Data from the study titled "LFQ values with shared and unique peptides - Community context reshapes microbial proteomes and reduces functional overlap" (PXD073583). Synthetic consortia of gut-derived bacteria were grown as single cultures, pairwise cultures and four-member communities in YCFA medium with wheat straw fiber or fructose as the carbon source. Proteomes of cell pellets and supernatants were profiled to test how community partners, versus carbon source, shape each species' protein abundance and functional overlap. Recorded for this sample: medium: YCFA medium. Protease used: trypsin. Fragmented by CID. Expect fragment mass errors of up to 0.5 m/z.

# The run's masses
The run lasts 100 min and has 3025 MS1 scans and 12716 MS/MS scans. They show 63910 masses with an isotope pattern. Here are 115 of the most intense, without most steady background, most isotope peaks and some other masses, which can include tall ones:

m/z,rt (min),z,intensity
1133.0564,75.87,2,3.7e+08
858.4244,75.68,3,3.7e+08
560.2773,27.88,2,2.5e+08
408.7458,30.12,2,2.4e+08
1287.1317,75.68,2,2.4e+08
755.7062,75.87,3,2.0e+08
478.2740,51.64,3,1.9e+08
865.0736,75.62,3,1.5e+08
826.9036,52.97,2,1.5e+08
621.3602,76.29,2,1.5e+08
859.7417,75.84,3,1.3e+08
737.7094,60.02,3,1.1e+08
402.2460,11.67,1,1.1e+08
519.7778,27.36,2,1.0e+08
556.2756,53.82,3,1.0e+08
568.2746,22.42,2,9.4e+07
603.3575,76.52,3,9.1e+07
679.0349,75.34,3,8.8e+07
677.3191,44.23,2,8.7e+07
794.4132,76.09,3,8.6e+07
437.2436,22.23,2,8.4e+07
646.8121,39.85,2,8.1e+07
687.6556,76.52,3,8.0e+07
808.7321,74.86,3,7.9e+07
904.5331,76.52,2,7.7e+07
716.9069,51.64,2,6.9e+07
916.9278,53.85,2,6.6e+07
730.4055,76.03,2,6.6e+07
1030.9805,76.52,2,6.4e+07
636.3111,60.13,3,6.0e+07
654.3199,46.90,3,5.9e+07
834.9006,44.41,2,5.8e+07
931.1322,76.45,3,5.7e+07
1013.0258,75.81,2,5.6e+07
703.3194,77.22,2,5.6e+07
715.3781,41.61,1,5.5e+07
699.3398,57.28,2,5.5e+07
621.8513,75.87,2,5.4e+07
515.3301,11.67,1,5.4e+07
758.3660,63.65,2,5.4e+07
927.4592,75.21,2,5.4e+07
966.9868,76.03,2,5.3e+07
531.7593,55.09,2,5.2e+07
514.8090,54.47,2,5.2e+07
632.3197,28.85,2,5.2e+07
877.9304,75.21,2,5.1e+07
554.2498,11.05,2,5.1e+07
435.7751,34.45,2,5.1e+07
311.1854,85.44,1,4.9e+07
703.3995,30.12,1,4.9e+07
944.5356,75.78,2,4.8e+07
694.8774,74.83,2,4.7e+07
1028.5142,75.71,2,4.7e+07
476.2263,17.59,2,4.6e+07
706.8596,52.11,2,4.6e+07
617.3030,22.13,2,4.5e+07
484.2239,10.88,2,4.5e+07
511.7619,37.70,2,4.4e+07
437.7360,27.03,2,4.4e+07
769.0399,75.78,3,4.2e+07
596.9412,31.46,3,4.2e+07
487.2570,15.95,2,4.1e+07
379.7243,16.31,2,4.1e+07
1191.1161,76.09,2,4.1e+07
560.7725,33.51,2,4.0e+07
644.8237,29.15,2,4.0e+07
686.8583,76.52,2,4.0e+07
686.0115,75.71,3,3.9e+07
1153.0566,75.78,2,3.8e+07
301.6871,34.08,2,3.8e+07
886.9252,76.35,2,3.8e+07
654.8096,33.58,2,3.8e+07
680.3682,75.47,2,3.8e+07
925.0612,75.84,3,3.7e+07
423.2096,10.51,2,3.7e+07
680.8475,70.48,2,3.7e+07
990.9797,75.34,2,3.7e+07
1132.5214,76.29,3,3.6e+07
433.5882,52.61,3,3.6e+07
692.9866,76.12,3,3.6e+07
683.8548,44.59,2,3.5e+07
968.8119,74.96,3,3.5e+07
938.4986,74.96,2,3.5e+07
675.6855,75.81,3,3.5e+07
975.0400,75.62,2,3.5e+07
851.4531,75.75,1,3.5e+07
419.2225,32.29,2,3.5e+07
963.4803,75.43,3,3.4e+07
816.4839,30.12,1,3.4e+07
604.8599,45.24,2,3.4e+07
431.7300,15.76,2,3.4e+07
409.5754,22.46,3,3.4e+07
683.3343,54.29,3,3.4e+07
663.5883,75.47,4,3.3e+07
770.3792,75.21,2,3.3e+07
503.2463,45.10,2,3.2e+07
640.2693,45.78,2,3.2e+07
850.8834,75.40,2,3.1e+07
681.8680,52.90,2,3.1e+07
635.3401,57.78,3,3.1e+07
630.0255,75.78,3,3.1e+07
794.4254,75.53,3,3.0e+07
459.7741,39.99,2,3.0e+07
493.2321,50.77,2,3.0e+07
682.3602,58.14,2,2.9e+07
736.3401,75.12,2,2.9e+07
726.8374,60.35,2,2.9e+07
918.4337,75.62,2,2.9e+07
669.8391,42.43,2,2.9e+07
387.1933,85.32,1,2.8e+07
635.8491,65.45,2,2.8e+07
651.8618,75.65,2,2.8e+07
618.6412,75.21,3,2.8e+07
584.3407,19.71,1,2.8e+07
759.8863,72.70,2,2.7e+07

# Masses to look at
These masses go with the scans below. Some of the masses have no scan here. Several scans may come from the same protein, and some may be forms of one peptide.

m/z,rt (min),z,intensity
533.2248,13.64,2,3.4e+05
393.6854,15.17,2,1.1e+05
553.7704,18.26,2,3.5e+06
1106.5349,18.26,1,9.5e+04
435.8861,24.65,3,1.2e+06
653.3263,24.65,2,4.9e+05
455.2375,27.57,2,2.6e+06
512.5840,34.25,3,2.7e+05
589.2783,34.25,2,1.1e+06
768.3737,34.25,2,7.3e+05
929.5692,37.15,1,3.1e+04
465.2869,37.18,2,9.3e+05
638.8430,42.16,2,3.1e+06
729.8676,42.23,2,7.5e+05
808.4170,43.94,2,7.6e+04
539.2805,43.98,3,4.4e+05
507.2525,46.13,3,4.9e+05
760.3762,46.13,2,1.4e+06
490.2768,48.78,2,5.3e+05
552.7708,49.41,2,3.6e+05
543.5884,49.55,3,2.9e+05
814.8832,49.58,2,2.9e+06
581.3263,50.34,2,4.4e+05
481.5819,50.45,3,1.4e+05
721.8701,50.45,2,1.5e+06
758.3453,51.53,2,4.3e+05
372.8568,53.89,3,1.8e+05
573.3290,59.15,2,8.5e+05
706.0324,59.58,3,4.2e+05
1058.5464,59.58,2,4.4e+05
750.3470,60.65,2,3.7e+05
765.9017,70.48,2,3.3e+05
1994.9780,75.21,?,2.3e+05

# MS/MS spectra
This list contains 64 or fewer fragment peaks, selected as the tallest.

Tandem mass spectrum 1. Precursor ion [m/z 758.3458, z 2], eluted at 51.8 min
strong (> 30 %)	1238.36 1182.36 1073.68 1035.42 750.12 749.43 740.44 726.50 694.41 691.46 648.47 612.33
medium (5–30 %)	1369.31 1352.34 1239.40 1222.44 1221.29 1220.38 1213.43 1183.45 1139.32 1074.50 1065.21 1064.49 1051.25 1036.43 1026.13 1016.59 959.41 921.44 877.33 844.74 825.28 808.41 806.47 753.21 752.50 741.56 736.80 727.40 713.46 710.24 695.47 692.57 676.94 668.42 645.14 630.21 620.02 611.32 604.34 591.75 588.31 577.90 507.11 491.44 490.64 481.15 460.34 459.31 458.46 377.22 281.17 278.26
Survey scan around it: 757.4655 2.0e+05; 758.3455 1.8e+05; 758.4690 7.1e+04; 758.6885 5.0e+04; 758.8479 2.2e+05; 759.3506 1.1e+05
Best hit: YGLM[+15.9949]NDDSLNVMK (high)
Protein: beta-N-acetylhexosaminidase (SAMN02745229_01788, A0A1M5YXQ4, Butyrivibrio fibrisolvens)
Assignments: y2 (278.26), y3 (377.22), b4 (481.15), y4 (491.44), y10(2+) (591.75), y5 (604.34), y11(2+) (648.47), y12(2+) (676.94), y6 (691.46), b6 (710.24), parent-H2O(2+) (749.43), parent-NH3(2+) (750.12), y7 (806.47), b7 (825.28), y8 (921.44), y9 (1035.42), y9+i (1036.43), b10 (1139.32), y10 (1182.36), y10+i (1183.45), b11-H2O (1220.38), b11 (1238.36), b11+i (1239.40), y12 or b12-NH3 (1352.34)

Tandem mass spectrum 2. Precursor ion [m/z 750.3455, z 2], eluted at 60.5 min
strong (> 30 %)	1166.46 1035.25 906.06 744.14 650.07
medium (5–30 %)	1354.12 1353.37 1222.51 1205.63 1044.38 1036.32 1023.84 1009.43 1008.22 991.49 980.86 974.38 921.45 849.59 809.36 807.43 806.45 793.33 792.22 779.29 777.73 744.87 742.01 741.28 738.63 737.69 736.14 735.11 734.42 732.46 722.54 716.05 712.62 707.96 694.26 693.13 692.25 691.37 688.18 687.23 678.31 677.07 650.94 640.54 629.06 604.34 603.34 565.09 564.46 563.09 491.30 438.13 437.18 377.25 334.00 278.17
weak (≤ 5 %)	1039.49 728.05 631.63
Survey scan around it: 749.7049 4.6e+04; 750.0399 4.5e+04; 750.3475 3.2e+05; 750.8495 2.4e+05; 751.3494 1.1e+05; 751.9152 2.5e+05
Against scan 1, the neutral mass is about 16.00 Da lighter. The peaks in common include scan 1's y2, y3, y4, y5, y6, y7, y8 and y9. Shifted by that mass, divided by the ion's charge: that scan's b7 to 809.36, b11 to 1222.51, y10 to 1166.46, y11(2+) to 640.54.
Best hit: YGLMNDDSLNVMK (high)
Protein: beta-N-acetylhexosaminidase (SAMN02745229_01788, A0A1M5YXQ4, Butyrivibrio fibrisolvens)
Assignments: y2 (278.17), y3 (377.25), a4 (437.18), y4 (491.30), y5 (604.34), y11(2+) (640.54), y6 (691.37), y6+i (692.25), parent-H2O(2+) (741.28), b7-NH3 (792.22), b7-NH3+i (793.33), y7 (806.45), y7+i (807.43), b7 (809.36), y8 (921.45), b9-H2O (991.49), b9 (1009.43), y9 (1035.25), y9+i (1036.32), y10 (1166.46), b11 (1222.51)

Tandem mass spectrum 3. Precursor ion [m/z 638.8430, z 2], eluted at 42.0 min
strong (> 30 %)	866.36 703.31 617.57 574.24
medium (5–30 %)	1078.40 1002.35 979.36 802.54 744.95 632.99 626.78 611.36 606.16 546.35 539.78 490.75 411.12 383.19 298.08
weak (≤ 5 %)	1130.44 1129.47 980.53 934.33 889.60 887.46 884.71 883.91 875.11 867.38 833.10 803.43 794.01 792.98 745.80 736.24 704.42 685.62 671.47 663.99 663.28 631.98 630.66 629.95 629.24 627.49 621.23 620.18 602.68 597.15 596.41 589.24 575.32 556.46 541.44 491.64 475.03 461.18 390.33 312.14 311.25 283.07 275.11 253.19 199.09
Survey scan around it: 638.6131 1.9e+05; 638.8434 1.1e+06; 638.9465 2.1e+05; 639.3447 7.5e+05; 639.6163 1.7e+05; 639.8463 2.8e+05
Best hit: VVVLYPSEDQK (high)
Protein: beta-N-acetylhexosaminidase (SAMN02745229_01788, A0A1M5YXQ4, Butyrivibrio fibrisolvens)
Assignments: b2 (199.09), y2 (275.11), b3 (298.08), a4 (383.19), b4 (411.12), y9(2+) (539.78), a5 (546.35), b5 (574.24), b5+i (575.32), y5 (606.16), y6 (703.31), y6+i (704.42), y7 (866.36), y7+i (867.38), y8 (979.36), y8+i (980.53), b9 (1002.35), y9 (1078.40), b10 (1130.44)

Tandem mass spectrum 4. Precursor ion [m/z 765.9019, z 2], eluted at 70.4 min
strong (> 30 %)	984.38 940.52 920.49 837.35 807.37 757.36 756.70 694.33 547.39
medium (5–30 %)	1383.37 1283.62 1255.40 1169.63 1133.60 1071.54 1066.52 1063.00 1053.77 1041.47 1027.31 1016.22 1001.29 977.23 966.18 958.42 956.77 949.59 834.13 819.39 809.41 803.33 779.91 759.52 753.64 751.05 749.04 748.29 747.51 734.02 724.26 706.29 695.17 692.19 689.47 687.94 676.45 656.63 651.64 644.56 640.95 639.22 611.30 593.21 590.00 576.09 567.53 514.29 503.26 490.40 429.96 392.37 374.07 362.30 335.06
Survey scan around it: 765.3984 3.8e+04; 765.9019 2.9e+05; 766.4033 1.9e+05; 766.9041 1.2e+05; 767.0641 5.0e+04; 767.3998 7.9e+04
Best hit: YSFGGVILFGQNTK (high)
Protein: beta-N-acetylhexosaminidase (SAMN02745229_01788, A0A1M5YXQ4, Butyrivibrio fibrisolvens)
Assignments: y3 (362.30), y4 (490.40), y5 (547.39), y11(2+) (567.53), b6-H2O (593.21), b6 (611.30), y12(2+) (640.95), y6 (694.33), y6+i (695.17), b7-H2O (706.29), b7 (724.26), parent-H2O(2+) (756.70), y7 (807.37), a8 (809.41), b8-H2O (819.39), b8 (837.35), y8 (920.49), b9 (984.38), b10 (1041.47), y11 (1133.60), b11 (1169.63), b12 (1283.62)

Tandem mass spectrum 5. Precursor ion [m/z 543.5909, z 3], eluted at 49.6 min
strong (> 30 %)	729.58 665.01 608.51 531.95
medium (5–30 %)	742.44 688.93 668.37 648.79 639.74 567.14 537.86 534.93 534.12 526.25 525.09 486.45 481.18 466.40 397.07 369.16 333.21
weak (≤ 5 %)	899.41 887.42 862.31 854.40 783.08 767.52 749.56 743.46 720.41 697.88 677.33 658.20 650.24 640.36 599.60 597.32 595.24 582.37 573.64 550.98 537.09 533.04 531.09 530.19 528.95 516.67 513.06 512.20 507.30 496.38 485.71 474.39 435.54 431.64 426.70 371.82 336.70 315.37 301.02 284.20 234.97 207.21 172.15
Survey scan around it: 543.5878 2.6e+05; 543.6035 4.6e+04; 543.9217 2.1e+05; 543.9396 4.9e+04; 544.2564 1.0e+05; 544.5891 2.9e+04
Best hit: SFSDDPNVVATYGTR (fairly high)
Protein: beta-N-acetylhexosaminidase (SAMN02745229_01788, A0A1M5YXQ4, Butyrivibrio fibrisolvens)
Assignments: a2 (207.21), y3 (333.21), b9(2+) (481.18), y4 (496.38), y5 (597.32), b12-H2O(2+) (639.74), y6 (668.37), y13-H2O(2+) (688.93), y13(2+) (697.88), y7 (767.52), b8 (862.31)

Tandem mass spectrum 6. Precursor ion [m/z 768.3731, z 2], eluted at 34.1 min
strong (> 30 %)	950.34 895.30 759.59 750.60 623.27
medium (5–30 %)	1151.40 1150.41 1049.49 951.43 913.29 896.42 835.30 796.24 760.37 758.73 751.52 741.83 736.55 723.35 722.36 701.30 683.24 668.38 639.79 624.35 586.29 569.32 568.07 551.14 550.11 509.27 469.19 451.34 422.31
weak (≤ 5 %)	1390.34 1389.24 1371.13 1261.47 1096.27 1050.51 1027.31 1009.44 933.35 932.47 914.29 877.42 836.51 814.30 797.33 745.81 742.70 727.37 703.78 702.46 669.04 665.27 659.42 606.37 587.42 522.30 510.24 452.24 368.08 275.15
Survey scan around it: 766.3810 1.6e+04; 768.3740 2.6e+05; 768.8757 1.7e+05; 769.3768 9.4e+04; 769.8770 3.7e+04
Best hit: EAGQTVDLVNSM[+15.9949]QK (high)
Protein: beta-N-acetylhexosaminidase (SAMN02745229_01788, A0A1M5YXQ4, Butyrivibrio fibrisolvens)
Assignments: y2 (275.15), b4-H2O (368.08), y3 (422.31), b5-H2O (469.19), y4 (509.27), y4+i (510.24), b6-H2O (568.07), b6-NH3 (569.32), b6 (586.29), b6+i (587.42), y5-NH3 (606.37), y5 (623.27), y5+i (624.35), y11(2+) (639.79), y12(2+) (668.38), b7-H2O (683.24), b7 (701.30), b7+i (702.46), y6 (722.36), y6+i (723.35), parent-H2O(2+) (759.59), b8-H2O (796.24), b8 (814.30), y7 (835.30), b9-H2O (895.30), b9 (913.29), b9+i (914.29), y8-H2O (932.47), y8-NH3 (933.35), y8 (950.34), y8+i (951.43), b10-H2O (1009.44), b10 (1027.31), y9 (1049.49), y9+i (1050.51), y10 (1150.41), y10+i (1151.40), b12 (1261.47)

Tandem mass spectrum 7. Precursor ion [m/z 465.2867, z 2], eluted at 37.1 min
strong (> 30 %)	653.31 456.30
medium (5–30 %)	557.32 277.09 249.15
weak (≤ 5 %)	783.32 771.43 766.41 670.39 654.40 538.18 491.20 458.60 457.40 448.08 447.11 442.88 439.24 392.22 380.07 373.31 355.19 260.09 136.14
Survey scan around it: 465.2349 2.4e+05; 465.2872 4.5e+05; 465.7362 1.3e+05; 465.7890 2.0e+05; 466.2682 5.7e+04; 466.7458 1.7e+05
Best hit: TGTLPVTIK (high)
Protein: beta-N-acetylhexosaminidase (SAMN02745229_01788, A0A1M5YXQ4, Butyrivibrio fibrisolvens)
Assignments: b4-H2O (355.19), parent-H2O(2+) (456.30), y5 (557.32), y6-NH3 or b7-NH3 (653.31), b8-NH3 (766.41), y7 (771.43)

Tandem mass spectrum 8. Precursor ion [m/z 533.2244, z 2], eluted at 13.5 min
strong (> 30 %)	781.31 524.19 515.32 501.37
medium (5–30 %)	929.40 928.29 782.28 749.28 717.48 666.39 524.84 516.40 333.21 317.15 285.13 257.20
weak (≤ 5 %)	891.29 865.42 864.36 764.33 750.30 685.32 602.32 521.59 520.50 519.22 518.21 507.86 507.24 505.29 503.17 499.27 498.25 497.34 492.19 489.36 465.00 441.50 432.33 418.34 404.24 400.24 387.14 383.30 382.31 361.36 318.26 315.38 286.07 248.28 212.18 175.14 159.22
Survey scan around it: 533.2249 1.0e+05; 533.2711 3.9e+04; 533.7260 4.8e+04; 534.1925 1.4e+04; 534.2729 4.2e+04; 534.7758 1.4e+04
Best hit: HFDSM[+15.9949]DAAR (fairly high)
Protein: beta-N-acetylhexosaminidase (SAMN02745229_01788, A0A1M5YXQ4, Butyrivibrio fibrisolvens)
Assignments: y1 (175.14), a2 (257.20), b2 (285.13), y3 (317.15), b3 (400.24), parent-H2O(2+) (524.19), y6 (666.39), b6 (749.28), b6+i (750.30), y7 (781.31), y7+i (782.28), b8 (891.29), y8 (928.29), y8+i (929.40)

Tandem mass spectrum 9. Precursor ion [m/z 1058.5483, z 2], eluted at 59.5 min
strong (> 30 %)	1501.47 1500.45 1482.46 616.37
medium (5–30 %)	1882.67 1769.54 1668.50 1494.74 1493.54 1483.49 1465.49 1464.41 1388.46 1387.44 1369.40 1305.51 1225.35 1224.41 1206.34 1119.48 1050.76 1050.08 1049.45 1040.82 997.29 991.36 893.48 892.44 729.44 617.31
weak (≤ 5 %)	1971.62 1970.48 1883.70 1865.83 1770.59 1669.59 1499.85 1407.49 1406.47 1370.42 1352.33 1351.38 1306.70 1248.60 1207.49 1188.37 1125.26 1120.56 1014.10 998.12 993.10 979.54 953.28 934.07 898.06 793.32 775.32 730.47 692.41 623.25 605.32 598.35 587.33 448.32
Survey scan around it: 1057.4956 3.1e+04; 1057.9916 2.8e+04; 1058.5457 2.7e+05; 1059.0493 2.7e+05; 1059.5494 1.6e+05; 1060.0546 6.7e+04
Best hit: GTYTSISTGEQVYLPATLSK (high)
Protein: beta-N-acetylhexosaminidase (SAMN02745229_01788, A0A1M5YXQ4, Butyrivibrio fibrisolvens)
Assignments: y4 (448.32), y6 (616.37), y6+i (617.31), b6 (623.25), y7 (729.44), y7+i (730.47), b8-H2O (793.32), y8 (892.44), y8+i (893.48), y17(2+) (898.06), y9 (991.36), b10 (997.29), parent-H2O(2+) (1049.45), y10 (1119.48), y10+i (1120.56), b11 (1125.26), b12-H2O (1206.34), b12 (1224.41), b12+i (1225.35), y11 (1248.60), y12 (1305.51), y12+i (1306.70), b13-H2O (1369.40), b13 (1387.44), y13 (1406.47), y13+i (1407.49), b14-H2O (1482.46), y14 (1493.54), y14+i (1494.74), b14 (1500.45), b14+i (1501.47), b16 (1668.50), b16+i (1669.59), b17 (1769.54), b17+i (1770.59), b18-NH3 (1865.83), b18 (1882.67), b18+i (1883.70)

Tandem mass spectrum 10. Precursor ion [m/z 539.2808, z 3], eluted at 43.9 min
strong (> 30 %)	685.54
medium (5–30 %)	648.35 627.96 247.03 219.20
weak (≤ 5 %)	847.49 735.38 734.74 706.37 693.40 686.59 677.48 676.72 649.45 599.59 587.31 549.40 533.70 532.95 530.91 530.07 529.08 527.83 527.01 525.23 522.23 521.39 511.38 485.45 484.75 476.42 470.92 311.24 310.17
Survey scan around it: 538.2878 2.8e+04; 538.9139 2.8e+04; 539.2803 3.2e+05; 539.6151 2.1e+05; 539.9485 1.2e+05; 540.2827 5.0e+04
Best hit: FVDGLHNNAVM[+15.9949]AALK (high)
Protein: beta-N-acetylhexosaminidase (SAMN02745229_01788, A0A1M5YXQ4, Butyrivibrio fibrisolvens)
Assignments: a2 (219.20), b2 (247.03), b9(2+) (484.75), y5 (549.40), y12(2+) (627.96), y6 (648.35), y6+i (649.45), y13(2+) (685.54), y14(2+) (734.74)

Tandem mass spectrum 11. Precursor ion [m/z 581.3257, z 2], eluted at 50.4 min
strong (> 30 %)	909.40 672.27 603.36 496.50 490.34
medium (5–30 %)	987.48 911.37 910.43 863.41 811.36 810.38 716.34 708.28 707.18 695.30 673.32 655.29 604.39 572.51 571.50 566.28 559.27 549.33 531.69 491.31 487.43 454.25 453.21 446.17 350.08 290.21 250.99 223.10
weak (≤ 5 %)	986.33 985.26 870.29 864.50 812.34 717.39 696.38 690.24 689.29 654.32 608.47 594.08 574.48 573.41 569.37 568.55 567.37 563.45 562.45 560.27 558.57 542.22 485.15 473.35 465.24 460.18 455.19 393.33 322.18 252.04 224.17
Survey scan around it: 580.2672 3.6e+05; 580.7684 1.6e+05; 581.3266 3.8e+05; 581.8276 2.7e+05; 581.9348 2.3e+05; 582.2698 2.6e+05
Best hit: VAQM[+15.9949]IIPAFR (high)
Protein: beta-N-acetylhexosaminidase (SAMN02745229_01788, A0A1M5YXQ4, Butyrivibrio fibrisolvens)
Assignments: y2 (322.18), y3 (393.33), b4 (446.17), y4 (490.34), y4+i (491.31), y8(2+) (496.50), b5-NH3 (542.22), b5 (559.27), b5+i (560.27), parent-H2O(2+) (572.51), y5 (603.36), y5+i (604.39), b6-H2O (654.32), b6-NH3 (655.29), b6 (672.27), b6+i (673.32), y6 (716.34), y6+i (717.39), y7 (863.41), y7+i (864.50), b9 (987.48)

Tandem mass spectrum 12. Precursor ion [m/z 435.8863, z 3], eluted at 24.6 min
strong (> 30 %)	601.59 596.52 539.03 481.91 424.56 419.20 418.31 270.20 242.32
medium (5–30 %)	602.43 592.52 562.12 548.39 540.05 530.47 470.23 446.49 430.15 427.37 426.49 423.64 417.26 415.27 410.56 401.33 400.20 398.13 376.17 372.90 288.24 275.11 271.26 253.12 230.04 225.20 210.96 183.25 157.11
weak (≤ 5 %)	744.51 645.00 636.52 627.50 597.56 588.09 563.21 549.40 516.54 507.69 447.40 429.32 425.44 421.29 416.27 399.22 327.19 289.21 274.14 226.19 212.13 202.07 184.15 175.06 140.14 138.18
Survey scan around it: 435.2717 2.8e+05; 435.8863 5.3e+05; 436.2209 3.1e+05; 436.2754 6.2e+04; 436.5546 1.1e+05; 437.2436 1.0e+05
Best hit: NDNAFPVTGDKK (high)
Protein: beta-N-acetylhexosaminidase (SAMN02745229_01788, A0A1M5YXQ4, Butyrivibrio fibrisolvens)
Assignments: a2 (202.07), b2 (230.04), y2 (275.11), y7(2+) (372.90), y8(2+) (446.49), y9(2+) (481.91), y10(2+) (539.03), y5 (548.39), y5+i (549.40), b5 (562.12), b5+i (563.21), y11(2+) (596.52), y7 (744.51)

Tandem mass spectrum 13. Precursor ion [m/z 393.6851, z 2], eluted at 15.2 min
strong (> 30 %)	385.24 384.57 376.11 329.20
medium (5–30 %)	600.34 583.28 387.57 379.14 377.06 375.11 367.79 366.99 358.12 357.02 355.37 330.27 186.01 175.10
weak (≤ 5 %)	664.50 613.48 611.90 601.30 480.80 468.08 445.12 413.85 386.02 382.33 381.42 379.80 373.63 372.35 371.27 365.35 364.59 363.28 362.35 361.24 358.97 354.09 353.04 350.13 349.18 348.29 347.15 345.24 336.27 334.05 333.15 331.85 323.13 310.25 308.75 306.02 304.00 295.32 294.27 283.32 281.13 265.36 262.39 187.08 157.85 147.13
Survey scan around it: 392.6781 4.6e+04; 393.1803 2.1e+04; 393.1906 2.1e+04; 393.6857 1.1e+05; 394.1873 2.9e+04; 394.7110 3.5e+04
Best hit: not identified

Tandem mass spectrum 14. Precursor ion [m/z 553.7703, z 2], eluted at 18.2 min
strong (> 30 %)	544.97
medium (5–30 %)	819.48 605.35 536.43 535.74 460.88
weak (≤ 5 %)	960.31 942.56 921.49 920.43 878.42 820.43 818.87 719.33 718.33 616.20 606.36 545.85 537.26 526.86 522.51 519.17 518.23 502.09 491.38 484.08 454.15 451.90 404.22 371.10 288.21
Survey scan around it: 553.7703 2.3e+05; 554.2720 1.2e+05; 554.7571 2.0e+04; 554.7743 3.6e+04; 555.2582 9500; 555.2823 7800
Best hit: DATTLNSEQK (high)
Protein: beta-N-acetylhexosaminidase (SAMN02745229_01788, A0A1M5YXQ4, Butyrivibrio fibrisolvens)
Assignments: b3 (288.21), y3 (404.22), y8-H2O(2+) (451.90), y8(2+) (460.88), b5-H2O (484.08), y4 (491.38), b5 (502.09), parent-H2O(2+) (544.97), y5 (605.35), y5+i (606.36), b6 (616.20), y6 (718.33), y6+i (719.33), y7 (819.48), y7+i (820.43), y8 (920.43), y8+i (921.49), b9 (960.31)

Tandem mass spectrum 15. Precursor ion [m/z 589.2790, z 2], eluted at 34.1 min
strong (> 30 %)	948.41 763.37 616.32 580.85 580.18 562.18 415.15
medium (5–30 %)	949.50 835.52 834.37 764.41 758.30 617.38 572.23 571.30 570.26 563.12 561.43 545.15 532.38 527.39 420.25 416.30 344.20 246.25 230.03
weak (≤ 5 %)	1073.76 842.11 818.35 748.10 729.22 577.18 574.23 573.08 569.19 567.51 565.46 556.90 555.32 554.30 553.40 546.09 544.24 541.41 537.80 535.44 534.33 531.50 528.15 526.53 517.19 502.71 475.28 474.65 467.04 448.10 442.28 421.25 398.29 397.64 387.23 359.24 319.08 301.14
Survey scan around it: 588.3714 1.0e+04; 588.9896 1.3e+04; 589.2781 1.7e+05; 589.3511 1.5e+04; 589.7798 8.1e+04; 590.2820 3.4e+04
Against scan 12, the neutral mass is about 128.09 Da lighter. Recurring here: that scan's b2 and b5. Shifted by that mass: that scan's y5 to 420.25 (y4 here), y7 to 616.32 (y6 here).
Best hit: NDNAFPVTGDK (high)
Protein: beta-N-acetylhexosaminidase (SAMN02745229_01788, A0A1M5YXQ4, Butyrivibrio fibrisolvens)
Assignments: b2 (230.03), y3-H2O (301.14), y3 (319.08), b3 (344.20), b4 (415.15), b4+i (416.30), y4 (420.25), y4+i (421.25), b5-H2O (544.24), b5-NH3 (545.15), b5-NH3+i (546.09), b5 (562.18), b5+i (563.12), parent-H2O(2+) (580.18), y6 (616.32), y6+i (617.38), b7 (758.30), y7 (763.37), y7+i (764.41), y8 (834.37), y8+i (835.52), y9 (948.41), y9+i (949.50)

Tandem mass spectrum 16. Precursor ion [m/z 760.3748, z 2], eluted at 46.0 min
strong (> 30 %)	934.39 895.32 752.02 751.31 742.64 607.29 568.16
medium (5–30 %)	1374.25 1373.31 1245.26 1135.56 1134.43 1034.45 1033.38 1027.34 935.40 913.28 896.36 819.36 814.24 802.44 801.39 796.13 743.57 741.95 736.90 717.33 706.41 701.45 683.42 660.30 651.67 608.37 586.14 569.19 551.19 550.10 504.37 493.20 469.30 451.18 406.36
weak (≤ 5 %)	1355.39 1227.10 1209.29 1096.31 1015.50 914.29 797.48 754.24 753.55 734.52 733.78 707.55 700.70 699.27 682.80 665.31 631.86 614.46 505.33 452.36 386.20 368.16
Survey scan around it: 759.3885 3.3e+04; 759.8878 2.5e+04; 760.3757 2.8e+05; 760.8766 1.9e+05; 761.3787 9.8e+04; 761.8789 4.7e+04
Compared with scan 6, the neutral mass is about 16.00 Da lighter. The peaks in common include that scan's b6, b8, b9 and b10. Shifted by that mass: that scan's y4 to 493.20, y5 to 607.29, y6 to 706.41, y7 to 819.36, y8 to 934.39.
Best hit: EAGQTVDLVNSMQK (high)
Protein: beta-N-acetylhexosaminidase (SAMN02745229_01788, A0A1M5YXQ4, Butyrivibrio fibrisolvens)
Assignments: b4-H2O (368.16), y4 (493.20), b6-H2O or y10(2+) (568.16), b6 (586.14), y5 (607.29), y5+i (608.37), y11(2+) (631.86), y12(2+) (660.30), y6 (706.41), y6+i (707.55), parent-H2O(2+) (751.31), y7-H2O (801.39), y7-H2O+i (802.44), b8 (814.24), y7 (819.36), b9-H2O (895.32), b9 (913.28), b9+i (914.29), y8 (934.39), y8+i (935.40), b10 (1027.34), y9 (1033.38), y9+i (1034.45), b11-H2O (1096.31), y10 (1134.43), y10+i (1135.56)

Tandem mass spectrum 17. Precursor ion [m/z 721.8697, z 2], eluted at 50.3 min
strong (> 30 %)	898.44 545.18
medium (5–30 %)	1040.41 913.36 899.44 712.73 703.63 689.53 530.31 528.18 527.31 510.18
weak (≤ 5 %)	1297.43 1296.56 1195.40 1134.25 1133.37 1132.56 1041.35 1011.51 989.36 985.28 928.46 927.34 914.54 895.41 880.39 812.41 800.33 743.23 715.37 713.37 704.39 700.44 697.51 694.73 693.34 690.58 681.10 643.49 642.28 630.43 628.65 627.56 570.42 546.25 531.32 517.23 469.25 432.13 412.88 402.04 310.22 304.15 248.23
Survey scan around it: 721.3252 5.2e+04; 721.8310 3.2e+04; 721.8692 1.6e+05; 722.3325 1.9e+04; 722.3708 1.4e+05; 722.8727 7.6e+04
Best hit: GMDQIPTGLPGQTK (high)
Protein: beta-N-acetylhexosaminidase (SAMN02745229_01788, A0A1M5YXQ4, Butyrivibrio fibrisolvens)
Assignments: a5 (517.23), b5-H2O (527.31), b5-NH3 (528.18), y5 (530.31), y5+i (531.32), b5 (545.18), b5+i (546.25), y7 (700.44), parent-H2O(2+) (712.73), a7 (715.37), b8 (800.33), y9-H2O (880.39), b9-H2O (895.41), y9 (898.44), y9+i (899.44), b9 (913.36), b9+i (914.54), y10 (1011.51), b12 (1195.40), b13 (1296.56), b13+i (1297.43)

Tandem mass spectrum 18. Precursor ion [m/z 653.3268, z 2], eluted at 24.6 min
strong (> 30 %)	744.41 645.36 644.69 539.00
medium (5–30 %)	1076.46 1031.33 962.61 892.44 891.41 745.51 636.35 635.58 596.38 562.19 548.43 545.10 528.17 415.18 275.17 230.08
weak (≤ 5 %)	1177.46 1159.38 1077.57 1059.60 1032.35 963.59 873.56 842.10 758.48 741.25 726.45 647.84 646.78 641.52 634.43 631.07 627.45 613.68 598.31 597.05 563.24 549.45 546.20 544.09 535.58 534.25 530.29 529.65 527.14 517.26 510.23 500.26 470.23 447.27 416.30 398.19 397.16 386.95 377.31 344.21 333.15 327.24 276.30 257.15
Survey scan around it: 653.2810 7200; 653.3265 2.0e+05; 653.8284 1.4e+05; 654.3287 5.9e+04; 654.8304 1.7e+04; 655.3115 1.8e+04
Same neutral mass as scan 12, at another charge and at about the same time. Recurring here: scan 12's b2, b5, y2, y5, y7, y10(2+) and y11(2+).
Best hit: NDNAFPVTGDKK (high)
Protein: beta-N-acetylhexosaminidase (SAMN02745229_01788, A0A1M5YXQ4, Butyrivibrio fibrisolvens)
Assignments: b2 (230.08), y2-H2O (257.15), y2 (275.17), b3 (344.21), b4-H2O (397.16), b4-NH3 (398.19), b4 (415.18), b4+i (416.30), y4 (447.27), y5-H2O (530.29), a5 (534.25), y10(2+) (539.00), b5-NH3 (545.10), b5-NH3+i (546.20), y5 (548.43), y5+i (549.45), b5 (562.19), b5+i (563.24), y11(2+) (596.38), parent-H2O(2+) (644.69), y7-H2O (726.45), b7-NH3 (741.25), y7 (744.41), y7+i (745.51), y8-H2O (873.56), y8 (891.41), y8+i (892.44), y9 (962.61), y9+i (963.59), b10 (1031.33), b10+i (1032.35)

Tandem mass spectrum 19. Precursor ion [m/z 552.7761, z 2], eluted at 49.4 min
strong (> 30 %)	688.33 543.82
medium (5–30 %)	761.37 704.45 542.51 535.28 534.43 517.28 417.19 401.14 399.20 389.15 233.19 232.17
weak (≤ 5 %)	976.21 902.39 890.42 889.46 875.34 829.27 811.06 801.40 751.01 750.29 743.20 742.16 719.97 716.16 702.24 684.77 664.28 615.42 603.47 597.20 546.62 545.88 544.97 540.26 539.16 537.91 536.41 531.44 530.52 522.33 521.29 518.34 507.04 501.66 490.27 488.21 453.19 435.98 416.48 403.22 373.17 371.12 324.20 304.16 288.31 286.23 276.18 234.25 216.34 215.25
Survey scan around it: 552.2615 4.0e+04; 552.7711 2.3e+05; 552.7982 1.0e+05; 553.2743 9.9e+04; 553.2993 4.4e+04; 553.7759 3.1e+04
Best hit: not identified

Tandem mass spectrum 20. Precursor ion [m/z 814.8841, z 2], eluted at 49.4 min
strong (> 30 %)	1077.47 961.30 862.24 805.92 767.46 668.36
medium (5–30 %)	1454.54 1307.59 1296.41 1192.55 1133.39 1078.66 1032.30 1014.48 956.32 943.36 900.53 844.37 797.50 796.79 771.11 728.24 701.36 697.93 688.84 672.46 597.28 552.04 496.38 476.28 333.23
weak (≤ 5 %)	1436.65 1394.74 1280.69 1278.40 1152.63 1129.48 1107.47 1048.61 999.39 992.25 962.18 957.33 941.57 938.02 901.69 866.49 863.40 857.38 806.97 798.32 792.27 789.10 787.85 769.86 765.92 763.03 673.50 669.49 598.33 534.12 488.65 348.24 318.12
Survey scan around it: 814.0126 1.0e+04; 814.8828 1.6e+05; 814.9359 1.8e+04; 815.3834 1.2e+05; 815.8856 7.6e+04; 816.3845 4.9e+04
Same neutral mass as scan 5, at another charge and at about the same time. Recurring here: that scan's b8, y3, y4, y5, y6, y7 and y13(2+).
Best hit: SFSDDPNVVATYGTR (high)
Protein: beta-N-acetylhexosaminidase (SAMN02745229_01788, A0A1M5YXQ4, Butyrivibrio fibrisolvens)
Assignments: y3 (333.23), y4 (496.38), b5-H2O (534.12), b5 (552.04), y5 (597.28), y5+i (598.33), y6 (668.36), y6+i (669.49), y13-H2O(2+) (688.84), y13(2+) (697.93), y7 (767.46), parent-H2O(2+) (805.92), b8-H2O (844.37), b8 (862.24), b8+i (863.40), y8 (866.49), b9-H2O (943.36), b9 (961.30), b9+i (962.18), b10-H2O (1014.48), b10 (1032.30), y10 (1077.47), y10+i (1078.66), b11 (1133.39), y11 (1192.55), b12-H2O (1278.40), b12 (1296.41), y12 (1307.59), y13 (1394.74), b14-H2O (1436.65), b14 (1454.54)

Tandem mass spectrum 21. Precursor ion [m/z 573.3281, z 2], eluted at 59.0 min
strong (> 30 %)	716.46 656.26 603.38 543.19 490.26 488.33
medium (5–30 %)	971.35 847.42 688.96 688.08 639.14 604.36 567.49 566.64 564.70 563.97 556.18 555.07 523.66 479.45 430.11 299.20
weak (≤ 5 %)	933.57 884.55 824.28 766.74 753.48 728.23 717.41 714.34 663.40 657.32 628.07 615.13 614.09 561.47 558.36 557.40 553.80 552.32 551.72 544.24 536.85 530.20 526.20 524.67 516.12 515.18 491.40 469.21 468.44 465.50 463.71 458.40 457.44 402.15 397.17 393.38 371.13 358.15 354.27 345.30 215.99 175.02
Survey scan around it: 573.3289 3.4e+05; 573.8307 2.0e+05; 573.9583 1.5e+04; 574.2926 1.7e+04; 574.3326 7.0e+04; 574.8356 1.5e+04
Against scan 11, this peptide measures about 16.00 Da lighter. Recurring here: that scan's y4, y5 and y6. Moved by the same mass: scan 11's b4 to 430.11, b5 to 543.19, b6 to 656.26, b9 to 971.35, y7 to 847.42.
Best hit: VAQMIIPAFR (high)
Protein: beta-N-acetylhexosaminidase (SAMN02745229_01788, A0A1M5YXQ4, Butyrivibrio fibrisolvens)
Assignments: b3 (299.20), a4 (402.15), b4 (430.11), y8(2+) (488.33), y4 (490.26), y4+i (491.40), b5-NH3 (526.20), b5 (543.19), b5+i (544.24), parent-H2O(2+) (563.97), y5 (603.38), y5+i (604.36), b6 (656.26), b6+i (657.32), y6 (716.46), y6+i (717.41), b7 (753.48), y7 (847.42), b9 (971.35)

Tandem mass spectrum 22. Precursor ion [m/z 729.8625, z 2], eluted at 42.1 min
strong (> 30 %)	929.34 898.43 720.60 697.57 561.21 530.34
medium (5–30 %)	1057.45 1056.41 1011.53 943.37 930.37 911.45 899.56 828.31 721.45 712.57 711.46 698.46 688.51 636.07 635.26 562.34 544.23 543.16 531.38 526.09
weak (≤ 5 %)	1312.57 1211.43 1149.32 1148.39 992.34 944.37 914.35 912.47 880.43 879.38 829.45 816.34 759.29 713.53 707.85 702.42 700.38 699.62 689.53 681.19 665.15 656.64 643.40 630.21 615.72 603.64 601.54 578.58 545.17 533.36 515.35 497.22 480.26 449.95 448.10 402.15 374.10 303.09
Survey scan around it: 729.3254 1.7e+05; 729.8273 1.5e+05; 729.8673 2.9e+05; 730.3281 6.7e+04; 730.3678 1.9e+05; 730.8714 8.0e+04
Against scan 17, this peptide measures about 15.99 Da heavier. The peaks in common include that scan's y5, y7, y9 and y10. Shifted by that mass: scan 17's b5 to 561.21, b8 to 816.34, b9 to 929.34, b12 to 1211.43, b13 to 1312.57.
Best hit: GM[+15.9949]DQIPTGLPGQTK (fairly high)
Protein: beta-N-acetylhexosaminidase (SAMN02745229_01788, A0A1M5YXQ4, Butyrivibrio fibrisolvens)
Assignments: b4 (448.10), y5 (530.34), y5+i (531.38), b5-H2O (543.16), b5-NH3 (544.23), b5-NH3+i (545.17), b5 (561.21), b5+i (562.34), a6 (630.21), y6 (643.40), y7 (700.38), parent-H2O(2+) (720.60), b7 (759.29), b8 (816.34), y9-H2O (880.43), y9 (898.43), y9+i (899.56), b9-H2O (911.45), b9 (929.34), b9+i (930.37), y10 (1011.53), b12 (1211.43), b13 (1312.57)

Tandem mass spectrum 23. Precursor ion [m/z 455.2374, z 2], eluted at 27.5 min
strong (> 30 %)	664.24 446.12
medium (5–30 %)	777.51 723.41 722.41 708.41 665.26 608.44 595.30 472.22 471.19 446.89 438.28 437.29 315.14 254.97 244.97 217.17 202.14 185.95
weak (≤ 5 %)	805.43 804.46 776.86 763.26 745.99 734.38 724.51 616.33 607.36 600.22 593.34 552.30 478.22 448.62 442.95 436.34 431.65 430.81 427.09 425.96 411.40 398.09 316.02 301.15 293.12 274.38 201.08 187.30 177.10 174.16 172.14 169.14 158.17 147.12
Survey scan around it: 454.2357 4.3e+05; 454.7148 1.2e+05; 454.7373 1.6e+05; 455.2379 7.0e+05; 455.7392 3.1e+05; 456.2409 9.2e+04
Best hit: NSIDYAVK (medium)
Protein: beta-N-acetylhexosaminidase (SAMN02745229_01788, A0A1M5YXQ4, Butyrivibrio fibrisolvens), if the peptide is right
Assignments: y1 (147.12), a2 (174.16), b2 (202.14), b3 (315.14), parent-H2O(2+) (446.12), y5 (595.30), b6 (664.24), b6+i (665.26), y6 (708.41), b7 (763.26), y7-H2O (777.51)

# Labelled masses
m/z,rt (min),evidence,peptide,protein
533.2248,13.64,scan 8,HFDSM[+15.9949]DAAR,beta-N-acetylhexosaminidase (A0A1M5YXQ4)
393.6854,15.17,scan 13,unknown,-
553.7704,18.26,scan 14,DATTLNSEQK,beta-N-acetylhexosaminidase (A0A1M5YXQ4)
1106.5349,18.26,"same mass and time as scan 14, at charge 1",DATTLNSEQK,beta-N-acetylhexosaminidase (A0A1M5YXQ4)
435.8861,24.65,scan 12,NDNAFPVTGDKK,beta-N-acetylhexosaminidase (A0A1M5YXQ4)
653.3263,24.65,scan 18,NDNAFPVTGDKK,beta-N-acetylhexosaminidase (A0A1M5YXQ4)
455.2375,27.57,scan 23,NSIDYAVK (uncertain),"beta-N-acetylhexosaminidase (A0A1M5YXQ4), if the peptide is right"
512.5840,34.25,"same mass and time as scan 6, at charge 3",EAGQTVDLVNSM[+15.9949]QK,beta-N-acetylhexosaminidase (A0A1M5YXQ4)
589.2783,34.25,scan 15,NDNAFPVTGDK,beta-N-acetylhexosaminidase (A0A1M5YXQ4)
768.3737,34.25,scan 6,EAGQTVDLVNSM[+15.9949]QK,beta-N-acetylhexosaminidase (A0A1M5YXQ4)
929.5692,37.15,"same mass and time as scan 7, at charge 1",TGTLPVTIK,beta-N-acetylhexosaminidase (A0A1M5YXQ4)
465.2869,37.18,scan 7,TGTLPVTIK,beta-N-acetylhexosaminidase (A0A1M5YXQ4)
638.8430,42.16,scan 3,VVVLYPSEDQK,beta-N-acetylhexosaminidase (A0A1M5YXQ4)
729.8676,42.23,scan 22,GM[+15.9949]DQIPTGLPGQTK,beta-N-acetylhexosaminidase (A0A1M5YXQ4)
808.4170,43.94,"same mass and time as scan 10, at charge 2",FVDGLHNNAVM[+15.9949]AALK,beta-N-acetylhexosaminidase (A0A1M5YXQ4)
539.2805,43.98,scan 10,FVDGLHNNAVM[+15.9949]AALK,beta-N-acetylhexosaminidase (A0A1M5YXQ4)
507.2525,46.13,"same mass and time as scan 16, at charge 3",EAGQTVDLVNSMQK,beta-N-acetylhexosaminidase (A0A1M5YXQ4)
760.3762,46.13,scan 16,EAGQTVDLVNSMQK,beta-N-acetylhexosaminidase (A0A1M5YXQ4)
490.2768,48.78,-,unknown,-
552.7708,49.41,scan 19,unknown,-
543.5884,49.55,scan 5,SFSDDPNVVATYGTR,beta-N-acetylhexosaminidase (A0A1M5YXQ4)
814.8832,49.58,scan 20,SFSDDPNVVATYGTR,beta-N-acetylhexosaminidase (A0A1M5YXQ4)
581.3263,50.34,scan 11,VAQM[+15.9949]IIPAFR,beta-N-acetylhexosaminidase (A0A1M5YXQ4)
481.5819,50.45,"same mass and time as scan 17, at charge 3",GMDQIPTGLPGQTK,beta-N-acetylhexosaminidase (A0A1M5YXQ4)
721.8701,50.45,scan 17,GMDQIPTGLPGQTK,beta-N-acetylhexosaminidase (A0A1M5YXQ4)
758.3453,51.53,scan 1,YGLM[+15.9949]NDDSLNVMK,beta-N-acetylhexosaminidase (A0A1M5YXQ4)
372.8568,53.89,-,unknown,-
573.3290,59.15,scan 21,VAQMIIPAFR,beta-N-acetylhexosaminidase (A0A1M5YXQ4)
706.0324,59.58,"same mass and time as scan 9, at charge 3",GTYTSISTGEQVYLPATLSK,beta-N-acetylhexosaminidase (A0A1M5YXQ4)
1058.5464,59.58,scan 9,GTYTSISTGEQVYLPATLSK,beta-N-acetylhexosaminidase (A0A1M5YXQ4)
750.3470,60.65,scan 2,YGLMNDDSLNVMK,beta-N-acetylhexosaminidase (A0A1M5YXQ4)
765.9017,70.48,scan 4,YSFGGVILFGQNTK,beta-N-acetylhexosaminidase (A0A1M5YXQ4)
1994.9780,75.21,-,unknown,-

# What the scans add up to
- Scans 1, 2, 3, 4, 5, 6, 7, 8, 9, 10, 11, 12, 14, 15, 16, 17, 18, 20, 21 and 22: 14 peptides of beta-N-acetylhexosaminidase (SAMN02745229_01788, A0A1M5YXQ4, Butyrivibrio fibrisolvens). These scans cover residues 49-58, 68-77, 83-110, 195-224, 281-300, 330-338, 398-410, 448-470, 574-587 and 606-614 of its 614 residues. Scan 23 may belong here too.